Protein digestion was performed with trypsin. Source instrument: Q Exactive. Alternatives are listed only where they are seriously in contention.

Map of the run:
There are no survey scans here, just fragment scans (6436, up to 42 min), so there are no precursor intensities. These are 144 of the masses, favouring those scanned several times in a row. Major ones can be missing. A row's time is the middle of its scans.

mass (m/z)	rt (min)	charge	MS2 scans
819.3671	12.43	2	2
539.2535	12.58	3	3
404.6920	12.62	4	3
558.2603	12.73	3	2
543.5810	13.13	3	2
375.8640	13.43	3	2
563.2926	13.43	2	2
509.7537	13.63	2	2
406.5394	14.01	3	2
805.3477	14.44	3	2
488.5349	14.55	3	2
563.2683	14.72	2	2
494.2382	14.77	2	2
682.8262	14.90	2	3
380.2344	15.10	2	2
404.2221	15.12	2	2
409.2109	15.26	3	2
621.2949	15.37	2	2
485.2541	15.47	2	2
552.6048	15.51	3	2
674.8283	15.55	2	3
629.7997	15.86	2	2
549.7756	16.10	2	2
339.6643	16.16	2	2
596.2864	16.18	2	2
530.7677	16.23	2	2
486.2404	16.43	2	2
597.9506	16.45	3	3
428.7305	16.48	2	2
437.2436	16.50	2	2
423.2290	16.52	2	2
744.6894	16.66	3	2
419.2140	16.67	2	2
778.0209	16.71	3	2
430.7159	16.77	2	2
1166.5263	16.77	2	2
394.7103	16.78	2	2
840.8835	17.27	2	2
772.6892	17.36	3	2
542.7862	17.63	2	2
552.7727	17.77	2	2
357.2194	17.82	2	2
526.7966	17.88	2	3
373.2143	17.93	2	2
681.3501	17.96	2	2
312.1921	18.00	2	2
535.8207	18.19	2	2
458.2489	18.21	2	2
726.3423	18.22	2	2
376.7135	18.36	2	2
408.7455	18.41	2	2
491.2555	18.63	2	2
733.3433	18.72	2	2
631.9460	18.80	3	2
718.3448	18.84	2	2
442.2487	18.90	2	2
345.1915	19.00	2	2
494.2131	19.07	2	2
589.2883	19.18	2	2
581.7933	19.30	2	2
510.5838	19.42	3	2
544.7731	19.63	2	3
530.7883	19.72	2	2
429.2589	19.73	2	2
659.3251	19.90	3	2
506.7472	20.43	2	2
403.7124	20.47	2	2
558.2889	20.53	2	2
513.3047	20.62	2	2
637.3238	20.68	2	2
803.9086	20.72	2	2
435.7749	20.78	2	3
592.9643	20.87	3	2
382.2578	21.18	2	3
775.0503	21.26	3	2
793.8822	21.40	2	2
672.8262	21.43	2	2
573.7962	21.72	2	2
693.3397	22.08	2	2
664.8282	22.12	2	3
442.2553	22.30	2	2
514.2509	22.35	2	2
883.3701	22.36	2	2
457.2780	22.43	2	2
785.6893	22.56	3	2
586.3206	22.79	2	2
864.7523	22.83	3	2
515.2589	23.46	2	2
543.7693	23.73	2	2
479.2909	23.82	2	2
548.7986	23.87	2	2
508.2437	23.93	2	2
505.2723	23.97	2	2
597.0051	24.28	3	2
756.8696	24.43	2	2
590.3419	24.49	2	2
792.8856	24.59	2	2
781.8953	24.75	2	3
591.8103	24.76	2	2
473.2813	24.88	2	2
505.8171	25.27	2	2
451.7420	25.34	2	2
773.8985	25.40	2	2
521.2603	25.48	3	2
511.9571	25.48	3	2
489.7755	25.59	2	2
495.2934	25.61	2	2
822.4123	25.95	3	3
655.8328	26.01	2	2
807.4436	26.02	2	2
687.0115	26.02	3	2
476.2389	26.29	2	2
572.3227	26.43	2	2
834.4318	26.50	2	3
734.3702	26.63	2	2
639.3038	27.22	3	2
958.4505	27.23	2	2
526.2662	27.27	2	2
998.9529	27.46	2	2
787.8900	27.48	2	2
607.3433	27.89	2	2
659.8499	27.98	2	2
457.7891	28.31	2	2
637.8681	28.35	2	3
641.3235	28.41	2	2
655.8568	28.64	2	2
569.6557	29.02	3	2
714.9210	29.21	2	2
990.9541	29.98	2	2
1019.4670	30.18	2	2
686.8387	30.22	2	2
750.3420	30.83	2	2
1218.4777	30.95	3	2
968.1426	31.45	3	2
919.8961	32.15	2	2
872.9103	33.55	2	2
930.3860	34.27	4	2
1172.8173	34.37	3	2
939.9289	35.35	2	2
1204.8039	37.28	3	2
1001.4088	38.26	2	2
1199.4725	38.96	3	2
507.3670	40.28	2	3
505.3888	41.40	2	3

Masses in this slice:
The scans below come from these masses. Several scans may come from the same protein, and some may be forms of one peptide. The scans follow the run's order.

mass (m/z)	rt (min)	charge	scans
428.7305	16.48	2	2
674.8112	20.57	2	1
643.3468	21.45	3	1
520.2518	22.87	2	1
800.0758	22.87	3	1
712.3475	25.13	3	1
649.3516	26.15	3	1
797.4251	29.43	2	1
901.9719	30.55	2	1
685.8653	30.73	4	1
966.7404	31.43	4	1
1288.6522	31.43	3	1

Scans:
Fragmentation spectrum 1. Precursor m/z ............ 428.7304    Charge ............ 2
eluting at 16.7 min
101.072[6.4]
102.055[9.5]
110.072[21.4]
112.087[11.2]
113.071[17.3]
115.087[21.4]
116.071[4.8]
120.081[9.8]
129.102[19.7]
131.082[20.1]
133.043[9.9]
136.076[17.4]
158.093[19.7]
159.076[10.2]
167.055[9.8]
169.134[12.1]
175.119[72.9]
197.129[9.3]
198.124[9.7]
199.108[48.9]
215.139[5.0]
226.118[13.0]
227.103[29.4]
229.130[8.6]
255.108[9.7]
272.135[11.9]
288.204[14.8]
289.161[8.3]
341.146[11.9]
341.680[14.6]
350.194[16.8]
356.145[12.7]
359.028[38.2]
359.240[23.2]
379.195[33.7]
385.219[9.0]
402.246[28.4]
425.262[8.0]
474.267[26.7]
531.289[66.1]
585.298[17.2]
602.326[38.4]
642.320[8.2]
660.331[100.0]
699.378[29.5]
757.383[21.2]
Top hit: VPEEINR - almost certain, 99%
Peak identities:
y1: 175.119
y2: 289.161
y3: 402.246
y4: 531.289
y5: 660.331
y6: 757.383
y6(2+): 379.195
b2: 197.129
y1-NH3: 158.093
y2-NH3: 272.135
y3-NH3: 385.219
y5-H2O: 642.320
a2: 169.134
int PE-CO: 199.108
int PE: 227.103
int PEE: 356.145
imm. E: 102.055
imm. R-NH3: 112.087

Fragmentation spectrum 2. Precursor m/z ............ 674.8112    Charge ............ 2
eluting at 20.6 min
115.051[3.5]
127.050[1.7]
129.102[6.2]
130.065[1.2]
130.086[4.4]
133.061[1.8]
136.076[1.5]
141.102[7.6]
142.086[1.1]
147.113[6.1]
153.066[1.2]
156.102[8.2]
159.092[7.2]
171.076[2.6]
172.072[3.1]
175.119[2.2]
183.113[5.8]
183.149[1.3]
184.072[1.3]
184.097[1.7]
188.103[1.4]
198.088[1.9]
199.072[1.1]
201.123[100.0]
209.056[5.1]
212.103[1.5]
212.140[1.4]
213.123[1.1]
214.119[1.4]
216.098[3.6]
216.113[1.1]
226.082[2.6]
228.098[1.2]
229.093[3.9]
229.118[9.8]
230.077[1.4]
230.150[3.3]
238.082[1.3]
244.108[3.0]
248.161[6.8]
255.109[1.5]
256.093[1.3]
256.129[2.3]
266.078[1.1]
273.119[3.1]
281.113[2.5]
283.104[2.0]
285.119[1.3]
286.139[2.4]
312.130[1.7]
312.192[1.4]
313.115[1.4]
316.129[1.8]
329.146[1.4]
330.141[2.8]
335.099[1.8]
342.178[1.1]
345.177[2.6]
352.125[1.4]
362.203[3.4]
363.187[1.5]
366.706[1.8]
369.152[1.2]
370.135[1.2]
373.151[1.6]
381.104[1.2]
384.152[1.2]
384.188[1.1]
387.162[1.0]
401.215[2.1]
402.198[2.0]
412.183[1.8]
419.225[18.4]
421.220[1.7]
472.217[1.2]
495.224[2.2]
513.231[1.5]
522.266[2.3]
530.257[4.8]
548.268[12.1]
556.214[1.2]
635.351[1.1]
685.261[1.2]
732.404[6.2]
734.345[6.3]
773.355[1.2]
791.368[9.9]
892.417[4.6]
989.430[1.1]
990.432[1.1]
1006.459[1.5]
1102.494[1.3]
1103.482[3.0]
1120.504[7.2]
Top hit: DIGGNTGWEGNTK - almost certain, 99%
Peak identities:
y1: 147.113
y2: 248.161
y3: 362.203
y4: 419.225
y5: 548.268
y6: 734.345
y7: 791.368
y8: 892.417
y9: 1006.459
y11: 1120.504
b2: 229.118
b3: 286.139
y1-H2O: 129.102
y1-NH3: 130.086
y2-H2O: 230.150
y3-NH3: 345.177
y4-H2O: 401.215
y4-NH3: 402.198
y5-H2O: 530.257
y7-H2O: 773.355
y9-NH3: 989.430
y9-NH3(2+): 495.224
y11-H2O: 1102.494
y11-NH3: 1103.482
a2: 201.123
int GG: 115.051
int GN: 172.072
int NT-CO: 188.103
int NT-H2O: 198.088
int NT: 216.098
int GW-CO: 216.113
int GGN: 229.093
int GW: 244.108
int GNT-H2O: 255.109
int GNT: 273.119
int WE: 316.129
int GGNT: 330.141
int IGGN: 342.178
int GWE: 373.151
imm. W: 159.092
y9-NH3 M+1: 990.432

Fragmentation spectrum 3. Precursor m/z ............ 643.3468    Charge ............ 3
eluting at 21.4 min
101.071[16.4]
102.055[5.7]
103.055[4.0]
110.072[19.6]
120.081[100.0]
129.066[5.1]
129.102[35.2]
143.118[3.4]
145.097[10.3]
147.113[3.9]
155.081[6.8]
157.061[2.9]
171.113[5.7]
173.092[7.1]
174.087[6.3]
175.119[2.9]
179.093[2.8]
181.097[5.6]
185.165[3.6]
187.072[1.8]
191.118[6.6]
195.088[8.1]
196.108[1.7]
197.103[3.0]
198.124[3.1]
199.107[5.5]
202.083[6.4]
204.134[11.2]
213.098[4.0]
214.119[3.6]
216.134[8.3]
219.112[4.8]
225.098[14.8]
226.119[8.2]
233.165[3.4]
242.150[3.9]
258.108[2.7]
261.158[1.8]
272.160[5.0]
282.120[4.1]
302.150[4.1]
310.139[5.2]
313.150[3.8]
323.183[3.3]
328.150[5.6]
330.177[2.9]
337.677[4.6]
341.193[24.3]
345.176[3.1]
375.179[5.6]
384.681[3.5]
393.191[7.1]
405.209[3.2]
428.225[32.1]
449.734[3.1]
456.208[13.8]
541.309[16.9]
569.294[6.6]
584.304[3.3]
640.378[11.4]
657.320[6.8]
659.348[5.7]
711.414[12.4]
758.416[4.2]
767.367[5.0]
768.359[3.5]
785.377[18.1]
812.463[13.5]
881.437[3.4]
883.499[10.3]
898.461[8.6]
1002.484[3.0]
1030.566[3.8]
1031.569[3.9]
Top hit: NSKPTEQLFATAVISHGK - almost certain, 99%
Peak identities:
y1: 147.113
y2: 204.134
y3: 341.193
y4: 428.225
y5: 541.309
y6: 640.378
y7: 711.414
y8: 812.463
y9: 883.499
y10: 1030.566
b2: 202.083
b3: 330.177
b4(2+): 214.119
b6: 657.320
b7: 785.377
b7(2+): 393.191
b8: 898.461
b8(2+): 449.734
y1-H2O: 129.102
y3-H2O: 323.183
b3-NH3: 313.150
b7-H2O: 767.367
b7-NH3: 768.359
b7-NH3(2+): 384.681
b8-NH3: 881.437
a2: 174.087
int AV-CO: 143.118
int AT-CO: 145.097
int AT-H2O: 155.081
int AV: 171.113
int AT: 173.092
int PT-H2O: 181.097
int FA-CO: 191.118
int HG: 195.088
int SH-CO: 197.103
int SK-H2O: 198.124
int PT: 199.107
int SK: 216.134
int FA: 219.112
int SH: 225.098
int LF-CO: 233.165
int QL: 242.150
int EQ: 258.108
int LF: 261.158
int TAV: 272.160
int SHG: 282.120
int PTE-H2O: 310.139
int PTE: 328.150
int PTEQ: 456.208
int PTEQL: 569.294
imm. Q: 101.071
imm. E: 102.055
imm. H: 110.072
imm. F: 120.081
y10 M+1: 1031.569

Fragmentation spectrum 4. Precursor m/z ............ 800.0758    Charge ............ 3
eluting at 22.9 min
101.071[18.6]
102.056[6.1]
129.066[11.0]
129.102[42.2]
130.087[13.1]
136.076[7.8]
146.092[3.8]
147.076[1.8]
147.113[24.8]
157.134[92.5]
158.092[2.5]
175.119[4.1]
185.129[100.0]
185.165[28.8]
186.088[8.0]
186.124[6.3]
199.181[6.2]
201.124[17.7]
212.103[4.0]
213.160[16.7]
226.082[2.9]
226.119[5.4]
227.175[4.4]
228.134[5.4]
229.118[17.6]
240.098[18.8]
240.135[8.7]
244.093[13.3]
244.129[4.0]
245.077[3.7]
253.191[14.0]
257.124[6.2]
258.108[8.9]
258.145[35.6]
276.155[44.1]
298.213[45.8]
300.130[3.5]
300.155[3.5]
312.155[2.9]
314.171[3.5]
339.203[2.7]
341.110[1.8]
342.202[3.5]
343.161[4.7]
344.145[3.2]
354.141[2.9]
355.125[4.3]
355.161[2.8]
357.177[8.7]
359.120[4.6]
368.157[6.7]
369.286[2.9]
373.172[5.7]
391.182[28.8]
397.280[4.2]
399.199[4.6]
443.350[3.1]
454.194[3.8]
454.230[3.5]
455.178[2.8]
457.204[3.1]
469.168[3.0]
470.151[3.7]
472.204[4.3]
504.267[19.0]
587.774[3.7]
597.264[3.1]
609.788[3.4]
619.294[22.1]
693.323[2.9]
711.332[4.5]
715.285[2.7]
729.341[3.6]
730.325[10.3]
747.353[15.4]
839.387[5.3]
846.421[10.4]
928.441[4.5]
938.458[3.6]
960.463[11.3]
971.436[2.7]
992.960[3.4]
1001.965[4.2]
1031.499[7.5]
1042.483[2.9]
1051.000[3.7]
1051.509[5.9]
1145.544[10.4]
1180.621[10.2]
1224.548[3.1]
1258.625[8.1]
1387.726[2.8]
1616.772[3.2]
Top hit: ALIVEQQDDKLNANVQDIDEK - almost certain, 99%
Peak identities:
y1: 147.113
y2: 276.155
y3: 391.182
y4: 504.267
y5: 619.294
y6: 747.353
y7: 846.421
y8: 960.463
y9: 1031.499
y10: 1145.544
y11: 1258.625
y14: 1616.772
y18(2+): 1051.000
b2: 185.129
b3: 298.213
b4: 397.280
y1-H2O: 129.102
y1-NH3: 130.087
y2-H2O: 258.145
y3-H2O: 373.172
y6-H2O: 729.341
y6-NH3: 730.325
y16-NH3(2+): 928.441
y17-NH3(2+): 992.960
y18-NH3(2+): 1042.483
a2: 157.134
a4: 369.286
int NA-CO: 158.092
int IV-CO: 185.165
int NA: 186.088
int LI-CO: 199.181
int VE-CO: 201.124
int IV: 213.160
int LI: 227.175
int LN: 228.134
int VE: 229.118
int EQ-H2O: 240.098
int QD: 244.093
int DK: 244.129
int DE: 245.077
int QQ: 257.124
int EQ: 258.108
int NAN: 300.130
int IVE: 342.202
int VQD: 343.161
int DID: 344.145
int VEQ: 357.177
int QDD: 359.120
int NANV: 399.199
int NVQD: 457.204
int QDID: 472.204
imm. Q: 101.071
imm. E: 102.056
y18(2+) M+1: 1051.509

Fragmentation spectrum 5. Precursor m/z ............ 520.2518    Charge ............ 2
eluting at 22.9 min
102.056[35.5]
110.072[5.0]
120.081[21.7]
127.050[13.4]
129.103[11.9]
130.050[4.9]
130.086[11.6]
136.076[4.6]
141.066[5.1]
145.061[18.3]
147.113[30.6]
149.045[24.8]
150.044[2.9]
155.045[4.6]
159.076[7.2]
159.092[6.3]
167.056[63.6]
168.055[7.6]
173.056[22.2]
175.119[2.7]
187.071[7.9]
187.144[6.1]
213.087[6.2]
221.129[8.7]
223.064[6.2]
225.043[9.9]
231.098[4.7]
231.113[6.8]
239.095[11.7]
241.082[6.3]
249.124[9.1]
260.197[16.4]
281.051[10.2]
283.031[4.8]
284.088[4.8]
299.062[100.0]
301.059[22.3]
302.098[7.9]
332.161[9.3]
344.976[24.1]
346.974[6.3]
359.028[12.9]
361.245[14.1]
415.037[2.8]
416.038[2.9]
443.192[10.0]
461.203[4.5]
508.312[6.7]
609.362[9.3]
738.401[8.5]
Top hit: DGEETFTLK - almost certain, 99%
Peak identities:
y1: 147.113
y2: 260.197
y3: 361.245
y4: 508.312
y5: 609.362
y6: 738.401
b2: 173.056
b3: 302.098
y1-H2O: 129.103
y1-NH3: 130.086
b2-H2O: 155.045
b3-H2O: 284.088
a2: 145.061
imm. E: 102.056
imm. F: 120.081

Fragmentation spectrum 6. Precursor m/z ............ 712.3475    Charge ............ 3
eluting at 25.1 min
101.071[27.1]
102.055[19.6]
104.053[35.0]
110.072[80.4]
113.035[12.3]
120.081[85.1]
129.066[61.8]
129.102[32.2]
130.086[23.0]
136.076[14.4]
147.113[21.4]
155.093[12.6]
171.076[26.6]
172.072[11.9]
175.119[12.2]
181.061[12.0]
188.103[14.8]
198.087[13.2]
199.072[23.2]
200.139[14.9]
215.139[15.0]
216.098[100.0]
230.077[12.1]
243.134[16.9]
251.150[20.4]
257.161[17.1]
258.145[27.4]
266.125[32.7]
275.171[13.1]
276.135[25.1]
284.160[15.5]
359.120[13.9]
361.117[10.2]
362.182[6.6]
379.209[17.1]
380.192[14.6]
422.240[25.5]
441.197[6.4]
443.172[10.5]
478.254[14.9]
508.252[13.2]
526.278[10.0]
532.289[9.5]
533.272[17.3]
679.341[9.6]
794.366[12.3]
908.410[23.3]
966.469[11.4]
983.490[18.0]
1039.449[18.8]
Top hit: TNIELHQFIMNDEQFQK - almost certain, 99%
Peak identities:
y1: 147.113
y2: 275.171
y3: 422.240
y5: 679.341
y6: 794.366
y7: 908.410
y8: 1039.449
b2: 216.098
b8: 983.490
y1-H2O: 129.102
y1-NH3: 130.086
y2-H2O: 257.161
y2-NH3: 258.145
y4-H2O: 532.289
y4-NH3: 533.272
b2-H2O: 198.087
b2-NH3: 199.072
b4-NH3: 441.197
b8-NH3: 966.469
a2: 188.103
int IE-CO: 215.139
int ND: 230.077
int IE: 243.134
int LH: 251.150
int HQ: 266.125
int QF: 276.135
int NDE: 359.120
int MND: 361.117
int ELH-H2O: 362.182
int LHQ: 379.209
int ELH: 380.192
int ELHQ: 508.252
int LHQF: 526.278
imm. Q: 101.071
imm. E: 102.055
imm. M: 104.053
imm. H: 110.072
imm. F: 120.081

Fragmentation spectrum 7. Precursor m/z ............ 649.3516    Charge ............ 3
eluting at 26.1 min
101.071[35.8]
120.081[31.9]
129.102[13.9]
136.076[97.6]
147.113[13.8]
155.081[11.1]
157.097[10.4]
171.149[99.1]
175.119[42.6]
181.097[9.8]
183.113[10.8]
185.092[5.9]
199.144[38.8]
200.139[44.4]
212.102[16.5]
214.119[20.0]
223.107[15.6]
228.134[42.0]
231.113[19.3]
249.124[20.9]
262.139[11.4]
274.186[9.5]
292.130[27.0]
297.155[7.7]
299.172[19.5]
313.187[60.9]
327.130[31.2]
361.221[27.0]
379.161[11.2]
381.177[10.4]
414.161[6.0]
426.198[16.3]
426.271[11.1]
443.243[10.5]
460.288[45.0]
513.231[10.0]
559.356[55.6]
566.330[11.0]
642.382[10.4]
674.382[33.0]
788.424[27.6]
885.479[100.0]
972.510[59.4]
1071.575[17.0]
Top hit: VVNIASYQVSPNDVVSVR - almost certain, 99%
Peak identities:
y1: 175.119
y2: 274.186
y3: 361.221
y4: 460.288
y5: 559.356
y6: 674.382
y7: 788.424
y8: 885.479
y8(2+): 443.243
y9: 972.510
y10: 1071.575
b2: 199.144
b3: 313.187
b4: 426.271
b6-H2O: 566.330
a2: 171.149
int SP-CO: 157.097
int SP: 185.092
int NI-CO: 200.139
int PN: 212.102
int VN: 214.119
int NI: 228.134
int YQ: 292.130
int NIA: 299.172
int PND: 327.130
int SYQ: 379.161
int SPND: 414.161
int PNDV: 426.198
imm. Q: 101.071
imm. Y: 136.076

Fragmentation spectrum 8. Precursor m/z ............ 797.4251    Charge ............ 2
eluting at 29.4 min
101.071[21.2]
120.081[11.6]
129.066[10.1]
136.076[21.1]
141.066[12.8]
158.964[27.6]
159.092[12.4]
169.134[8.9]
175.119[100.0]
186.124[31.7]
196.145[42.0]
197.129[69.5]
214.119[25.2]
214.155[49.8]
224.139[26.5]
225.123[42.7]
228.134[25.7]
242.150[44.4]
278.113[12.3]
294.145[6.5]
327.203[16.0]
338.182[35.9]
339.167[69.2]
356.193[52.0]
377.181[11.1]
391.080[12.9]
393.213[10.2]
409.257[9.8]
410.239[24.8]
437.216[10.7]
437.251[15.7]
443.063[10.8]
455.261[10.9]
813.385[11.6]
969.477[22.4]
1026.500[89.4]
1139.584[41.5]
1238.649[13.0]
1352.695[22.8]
Top hit: QLNVIGGVYNVFDR - almost certain, 99%
Peak identities:
y1: 175.119
y3: 437.216
y6: 813.385
y8: 969.477
y9: 1026.500
y10: 1139.584
y11: 1238.649
y12: 1352.695
b2: 242.150
b3: 356.193
b4: 455.261
b2-H2O: 224.139
b2-NH3: 225.123
b3-H2O: 338.182
b3-NH3: 339.167
b4-H2O: 437.251
a1: 101.071
a2: 214.155
int NV-CO: 186.124
int NV: 214.119
int LN: 228.134
int YN: 278.113
int LNV: 327.203
int VYN: 377.181
imm. F: 120.081
imm. Y: 136.076

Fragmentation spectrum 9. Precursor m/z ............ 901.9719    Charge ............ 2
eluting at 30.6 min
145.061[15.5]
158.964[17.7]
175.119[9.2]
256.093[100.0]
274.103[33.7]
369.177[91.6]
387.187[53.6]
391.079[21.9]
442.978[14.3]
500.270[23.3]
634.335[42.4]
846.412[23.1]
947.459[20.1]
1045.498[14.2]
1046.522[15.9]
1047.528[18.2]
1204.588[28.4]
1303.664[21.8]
Top hit: [Carbamidomethyl]-DTLIVSAVTPDLNMTR - more likely than not, 75%
Peak identities:
y1: 175.119
y5: 634.335
y7: 846.412
y8: 947.459
y9: 1046.522
y11: 1204.588
y12: 1303.664
b2: 274.103
b3: 387.187
b4: 500.270
b2-H2O: 256.093
b3-H2O: 369.177
a1: 145.061
y9 M+1: 1047.528

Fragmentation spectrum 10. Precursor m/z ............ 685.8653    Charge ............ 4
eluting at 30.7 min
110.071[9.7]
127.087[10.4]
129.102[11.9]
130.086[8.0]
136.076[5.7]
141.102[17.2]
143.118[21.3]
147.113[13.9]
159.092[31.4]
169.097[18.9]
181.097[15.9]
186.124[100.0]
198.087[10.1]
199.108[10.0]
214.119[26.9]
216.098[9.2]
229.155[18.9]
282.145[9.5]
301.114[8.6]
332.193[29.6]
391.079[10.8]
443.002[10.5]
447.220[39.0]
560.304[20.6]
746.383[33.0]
Top hit: NVETTLFQHAITPTLNTLWIN[Deamidated]GQK - highly likely, 90%
Peak identities:
y1: 147.113
y3: 332.193
y4: 447.220
y5: 560.304
y6: 746.383
b2: 214.119
y1-H2O: 129.102
y1-NH3: 130.086
a2: 186.124
int TP-H2O: 181.097
int NT-H2O: 198.087
int TP: 199.108
int NT: 216.098
int N[Deamidated]GQ: 301.114
imm. H: 110.071
imm. W: 159.092

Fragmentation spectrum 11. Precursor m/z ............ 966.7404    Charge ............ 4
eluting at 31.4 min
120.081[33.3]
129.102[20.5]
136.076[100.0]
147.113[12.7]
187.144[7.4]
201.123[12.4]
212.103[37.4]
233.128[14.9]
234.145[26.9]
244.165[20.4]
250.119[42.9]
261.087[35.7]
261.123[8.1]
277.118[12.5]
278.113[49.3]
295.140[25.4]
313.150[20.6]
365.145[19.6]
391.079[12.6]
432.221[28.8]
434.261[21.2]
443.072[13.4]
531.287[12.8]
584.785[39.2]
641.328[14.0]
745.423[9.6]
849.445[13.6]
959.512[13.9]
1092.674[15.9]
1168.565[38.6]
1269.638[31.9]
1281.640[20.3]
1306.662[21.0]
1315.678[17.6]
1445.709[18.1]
Top hit: LPTLSHEAFGDIYLFEGELPNTLTTSNNNQLSLSK - about even, 60%
Peak identities:
y1: 147.113
y2: 234.145
y4: 434.261
y12: 1306.662
b8: 849.445
b11: 1168.565
b11(2+): 584.785
b12: 1281.640
b12(2+): 641.328
y1-H2O: 129.102
int LS: 201.123
int PN: 212.103
int FE: 277.118
int PNT-H2O: 295.140
int PNT: 313.150
imm. F: 120.081
imm. Y: 136.076

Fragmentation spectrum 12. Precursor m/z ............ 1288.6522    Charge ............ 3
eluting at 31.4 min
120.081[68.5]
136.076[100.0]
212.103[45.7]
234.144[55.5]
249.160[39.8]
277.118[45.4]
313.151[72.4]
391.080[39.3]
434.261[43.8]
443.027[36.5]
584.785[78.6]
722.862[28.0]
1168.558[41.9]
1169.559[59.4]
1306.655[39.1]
Top hit: LPTLSHEAFGDIYLFEGELPNTLTTSNNNQLSLSK - about even, 60%
Peak identities:
y2: 234.144
y4: 434.261
y12: 1306.655
b11: 1168.558
b11(2+): 584.785
b13(2+): 722.862
int PN: 212.103
int FE: 277.118
int PNT: 313.151
imm. F: 120.081
imm. Y: 136.076
b11 M+1: 1169.559

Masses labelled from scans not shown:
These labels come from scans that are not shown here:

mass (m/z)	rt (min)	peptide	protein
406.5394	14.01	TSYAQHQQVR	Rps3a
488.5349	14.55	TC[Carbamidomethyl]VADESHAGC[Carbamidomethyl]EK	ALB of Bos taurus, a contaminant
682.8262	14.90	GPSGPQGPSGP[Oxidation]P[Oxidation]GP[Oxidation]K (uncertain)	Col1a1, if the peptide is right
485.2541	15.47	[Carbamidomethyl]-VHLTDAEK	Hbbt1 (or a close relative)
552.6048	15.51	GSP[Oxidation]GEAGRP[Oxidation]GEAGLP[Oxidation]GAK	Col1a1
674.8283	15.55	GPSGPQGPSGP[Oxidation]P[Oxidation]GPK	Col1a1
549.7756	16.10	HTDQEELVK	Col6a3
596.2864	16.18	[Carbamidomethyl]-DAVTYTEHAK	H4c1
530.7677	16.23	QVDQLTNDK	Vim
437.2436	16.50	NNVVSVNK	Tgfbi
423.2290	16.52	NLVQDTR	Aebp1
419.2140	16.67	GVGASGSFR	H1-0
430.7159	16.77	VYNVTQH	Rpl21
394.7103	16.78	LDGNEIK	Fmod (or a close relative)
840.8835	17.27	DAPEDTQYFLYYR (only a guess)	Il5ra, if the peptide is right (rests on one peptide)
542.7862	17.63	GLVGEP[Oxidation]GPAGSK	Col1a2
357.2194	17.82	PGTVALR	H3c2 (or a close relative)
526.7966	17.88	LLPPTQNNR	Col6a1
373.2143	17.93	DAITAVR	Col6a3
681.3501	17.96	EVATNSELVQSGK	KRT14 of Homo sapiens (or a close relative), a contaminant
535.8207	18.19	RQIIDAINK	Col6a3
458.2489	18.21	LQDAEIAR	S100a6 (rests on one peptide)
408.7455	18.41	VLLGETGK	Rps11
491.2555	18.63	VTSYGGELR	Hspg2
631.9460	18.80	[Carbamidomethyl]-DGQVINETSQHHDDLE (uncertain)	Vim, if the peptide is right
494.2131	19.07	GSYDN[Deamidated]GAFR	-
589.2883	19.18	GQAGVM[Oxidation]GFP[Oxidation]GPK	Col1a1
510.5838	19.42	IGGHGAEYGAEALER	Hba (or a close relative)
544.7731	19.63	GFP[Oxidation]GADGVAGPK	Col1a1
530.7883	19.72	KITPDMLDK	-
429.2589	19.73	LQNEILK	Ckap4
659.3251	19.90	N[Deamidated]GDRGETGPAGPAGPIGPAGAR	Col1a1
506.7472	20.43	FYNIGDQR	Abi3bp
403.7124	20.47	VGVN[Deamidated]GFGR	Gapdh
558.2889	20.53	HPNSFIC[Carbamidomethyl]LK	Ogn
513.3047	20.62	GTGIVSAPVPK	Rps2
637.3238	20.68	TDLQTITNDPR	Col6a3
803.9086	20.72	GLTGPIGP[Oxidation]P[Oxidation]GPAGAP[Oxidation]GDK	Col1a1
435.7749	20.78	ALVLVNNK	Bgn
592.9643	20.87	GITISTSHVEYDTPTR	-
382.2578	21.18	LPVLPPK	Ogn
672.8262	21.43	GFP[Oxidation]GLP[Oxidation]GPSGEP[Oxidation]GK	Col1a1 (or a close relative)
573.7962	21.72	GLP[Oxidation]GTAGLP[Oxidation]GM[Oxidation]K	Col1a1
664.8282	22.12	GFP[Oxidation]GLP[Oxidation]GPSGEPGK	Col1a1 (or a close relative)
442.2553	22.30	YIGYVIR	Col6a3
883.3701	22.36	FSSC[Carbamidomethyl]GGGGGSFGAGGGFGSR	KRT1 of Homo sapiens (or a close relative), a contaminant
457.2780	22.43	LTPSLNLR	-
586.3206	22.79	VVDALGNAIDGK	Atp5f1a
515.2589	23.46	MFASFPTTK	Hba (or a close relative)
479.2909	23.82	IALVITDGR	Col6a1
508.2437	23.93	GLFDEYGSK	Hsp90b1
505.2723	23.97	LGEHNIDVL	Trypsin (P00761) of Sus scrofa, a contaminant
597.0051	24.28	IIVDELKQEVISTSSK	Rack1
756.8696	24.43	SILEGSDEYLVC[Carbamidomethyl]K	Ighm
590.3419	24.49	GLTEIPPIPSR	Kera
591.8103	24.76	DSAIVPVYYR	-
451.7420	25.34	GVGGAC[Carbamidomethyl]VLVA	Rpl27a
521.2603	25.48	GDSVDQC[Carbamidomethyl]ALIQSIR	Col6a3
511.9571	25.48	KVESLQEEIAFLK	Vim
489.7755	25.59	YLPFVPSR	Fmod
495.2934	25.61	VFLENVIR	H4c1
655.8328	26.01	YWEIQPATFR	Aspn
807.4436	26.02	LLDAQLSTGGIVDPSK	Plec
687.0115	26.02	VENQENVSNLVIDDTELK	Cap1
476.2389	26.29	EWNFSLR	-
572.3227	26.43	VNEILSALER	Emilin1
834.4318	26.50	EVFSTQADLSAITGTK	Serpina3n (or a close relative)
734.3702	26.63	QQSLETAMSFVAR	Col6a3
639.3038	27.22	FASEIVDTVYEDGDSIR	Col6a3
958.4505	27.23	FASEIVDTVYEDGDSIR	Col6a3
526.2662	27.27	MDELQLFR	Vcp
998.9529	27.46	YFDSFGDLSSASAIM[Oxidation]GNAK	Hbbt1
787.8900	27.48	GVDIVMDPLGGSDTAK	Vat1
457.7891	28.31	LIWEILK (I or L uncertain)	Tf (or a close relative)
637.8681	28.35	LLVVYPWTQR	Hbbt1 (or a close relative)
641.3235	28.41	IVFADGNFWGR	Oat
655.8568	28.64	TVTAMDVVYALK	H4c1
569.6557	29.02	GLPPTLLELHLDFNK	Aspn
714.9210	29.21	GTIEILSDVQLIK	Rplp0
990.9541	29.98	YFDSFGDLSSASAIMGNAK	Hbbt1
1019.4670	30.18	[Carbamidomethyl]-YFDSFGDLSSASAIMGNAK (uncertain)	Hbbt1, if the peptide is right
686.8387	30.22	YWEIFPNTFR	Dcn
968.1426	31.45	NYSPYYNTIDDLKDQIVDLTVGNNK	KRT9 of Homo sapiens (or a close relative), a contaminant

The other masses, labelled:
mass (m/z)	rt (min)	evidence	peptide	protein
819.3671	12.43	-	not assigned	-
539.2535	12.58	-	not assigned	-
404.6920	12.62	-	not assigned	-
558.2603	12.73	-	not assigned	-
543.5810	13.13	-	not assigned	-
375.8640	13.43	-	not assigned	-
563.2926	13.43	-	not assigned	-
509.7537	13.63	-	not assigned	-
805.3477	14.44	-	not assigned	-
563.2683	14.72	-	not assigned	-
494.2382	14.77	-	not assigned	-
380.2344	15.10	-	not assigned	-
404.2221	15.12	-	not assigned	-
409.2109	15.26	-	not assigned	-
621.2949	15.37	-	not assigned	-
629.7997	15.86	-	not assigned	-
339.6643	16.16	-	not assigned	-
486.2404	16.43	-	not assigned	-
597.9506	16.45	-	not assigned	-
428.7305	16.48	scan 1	VPEEINR	-
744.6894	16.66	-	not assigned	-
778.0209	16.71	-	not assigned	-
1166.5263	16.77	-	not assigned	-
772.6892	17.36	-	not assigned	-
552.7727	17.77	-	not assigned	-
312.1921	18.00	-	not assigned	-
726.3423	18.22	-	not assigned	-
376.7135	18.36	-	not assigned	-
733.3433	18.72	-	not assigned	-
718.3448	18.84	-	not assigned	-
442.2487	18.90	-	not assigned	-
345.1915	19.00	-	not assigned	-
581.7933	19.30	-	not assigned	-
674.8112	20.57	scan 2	DIGGNTGWEGNTK	-
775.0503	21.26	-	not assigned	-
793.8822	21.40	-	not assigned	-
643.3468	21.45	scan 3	NSKPTEQLFATAVISHGK	-
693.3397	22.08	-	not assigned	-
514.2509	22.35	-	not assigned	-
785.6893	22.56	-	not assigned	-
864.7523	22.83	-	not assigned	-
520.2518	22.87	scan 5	DGEETFTLK	-
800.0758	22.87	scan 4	ALIVEQQDDKLNANVQDIDEK	-
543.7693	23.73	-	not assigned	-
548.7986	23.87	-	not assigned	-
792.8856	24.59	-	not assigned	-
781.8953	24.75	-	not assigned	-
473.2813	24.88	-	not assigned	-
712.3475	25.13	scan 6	TNIELHQFIMNDEQFQK	-
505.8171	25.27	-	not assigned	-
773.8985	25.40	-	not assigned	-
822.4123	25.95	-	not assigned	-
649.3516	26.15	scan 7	VVNIASYQVSPNDVVSVR	-
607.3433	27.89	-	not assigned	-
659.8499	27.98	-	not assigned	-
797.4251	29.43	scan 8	QLNVIGGVYNVFDR	-
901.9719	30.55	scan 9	[Carbamidomethyl]-DTLIVSAVTPDLNMTR (uncertain)	-
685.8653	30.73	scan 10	NVETTLFQHAITPTLNTLWIN[Deamidated]GQK	-
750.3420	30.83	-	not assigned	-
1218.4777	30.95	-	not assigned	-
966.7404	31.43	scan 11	LPTLSHEAFGDIYLFEGELPNTLTTSNNNQLSLSK (uncertain)	-
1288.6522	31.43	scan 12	LPTLSHEAFGDIYLFEGELPNTLTTSNNNQLSLSK (uncertain)	-
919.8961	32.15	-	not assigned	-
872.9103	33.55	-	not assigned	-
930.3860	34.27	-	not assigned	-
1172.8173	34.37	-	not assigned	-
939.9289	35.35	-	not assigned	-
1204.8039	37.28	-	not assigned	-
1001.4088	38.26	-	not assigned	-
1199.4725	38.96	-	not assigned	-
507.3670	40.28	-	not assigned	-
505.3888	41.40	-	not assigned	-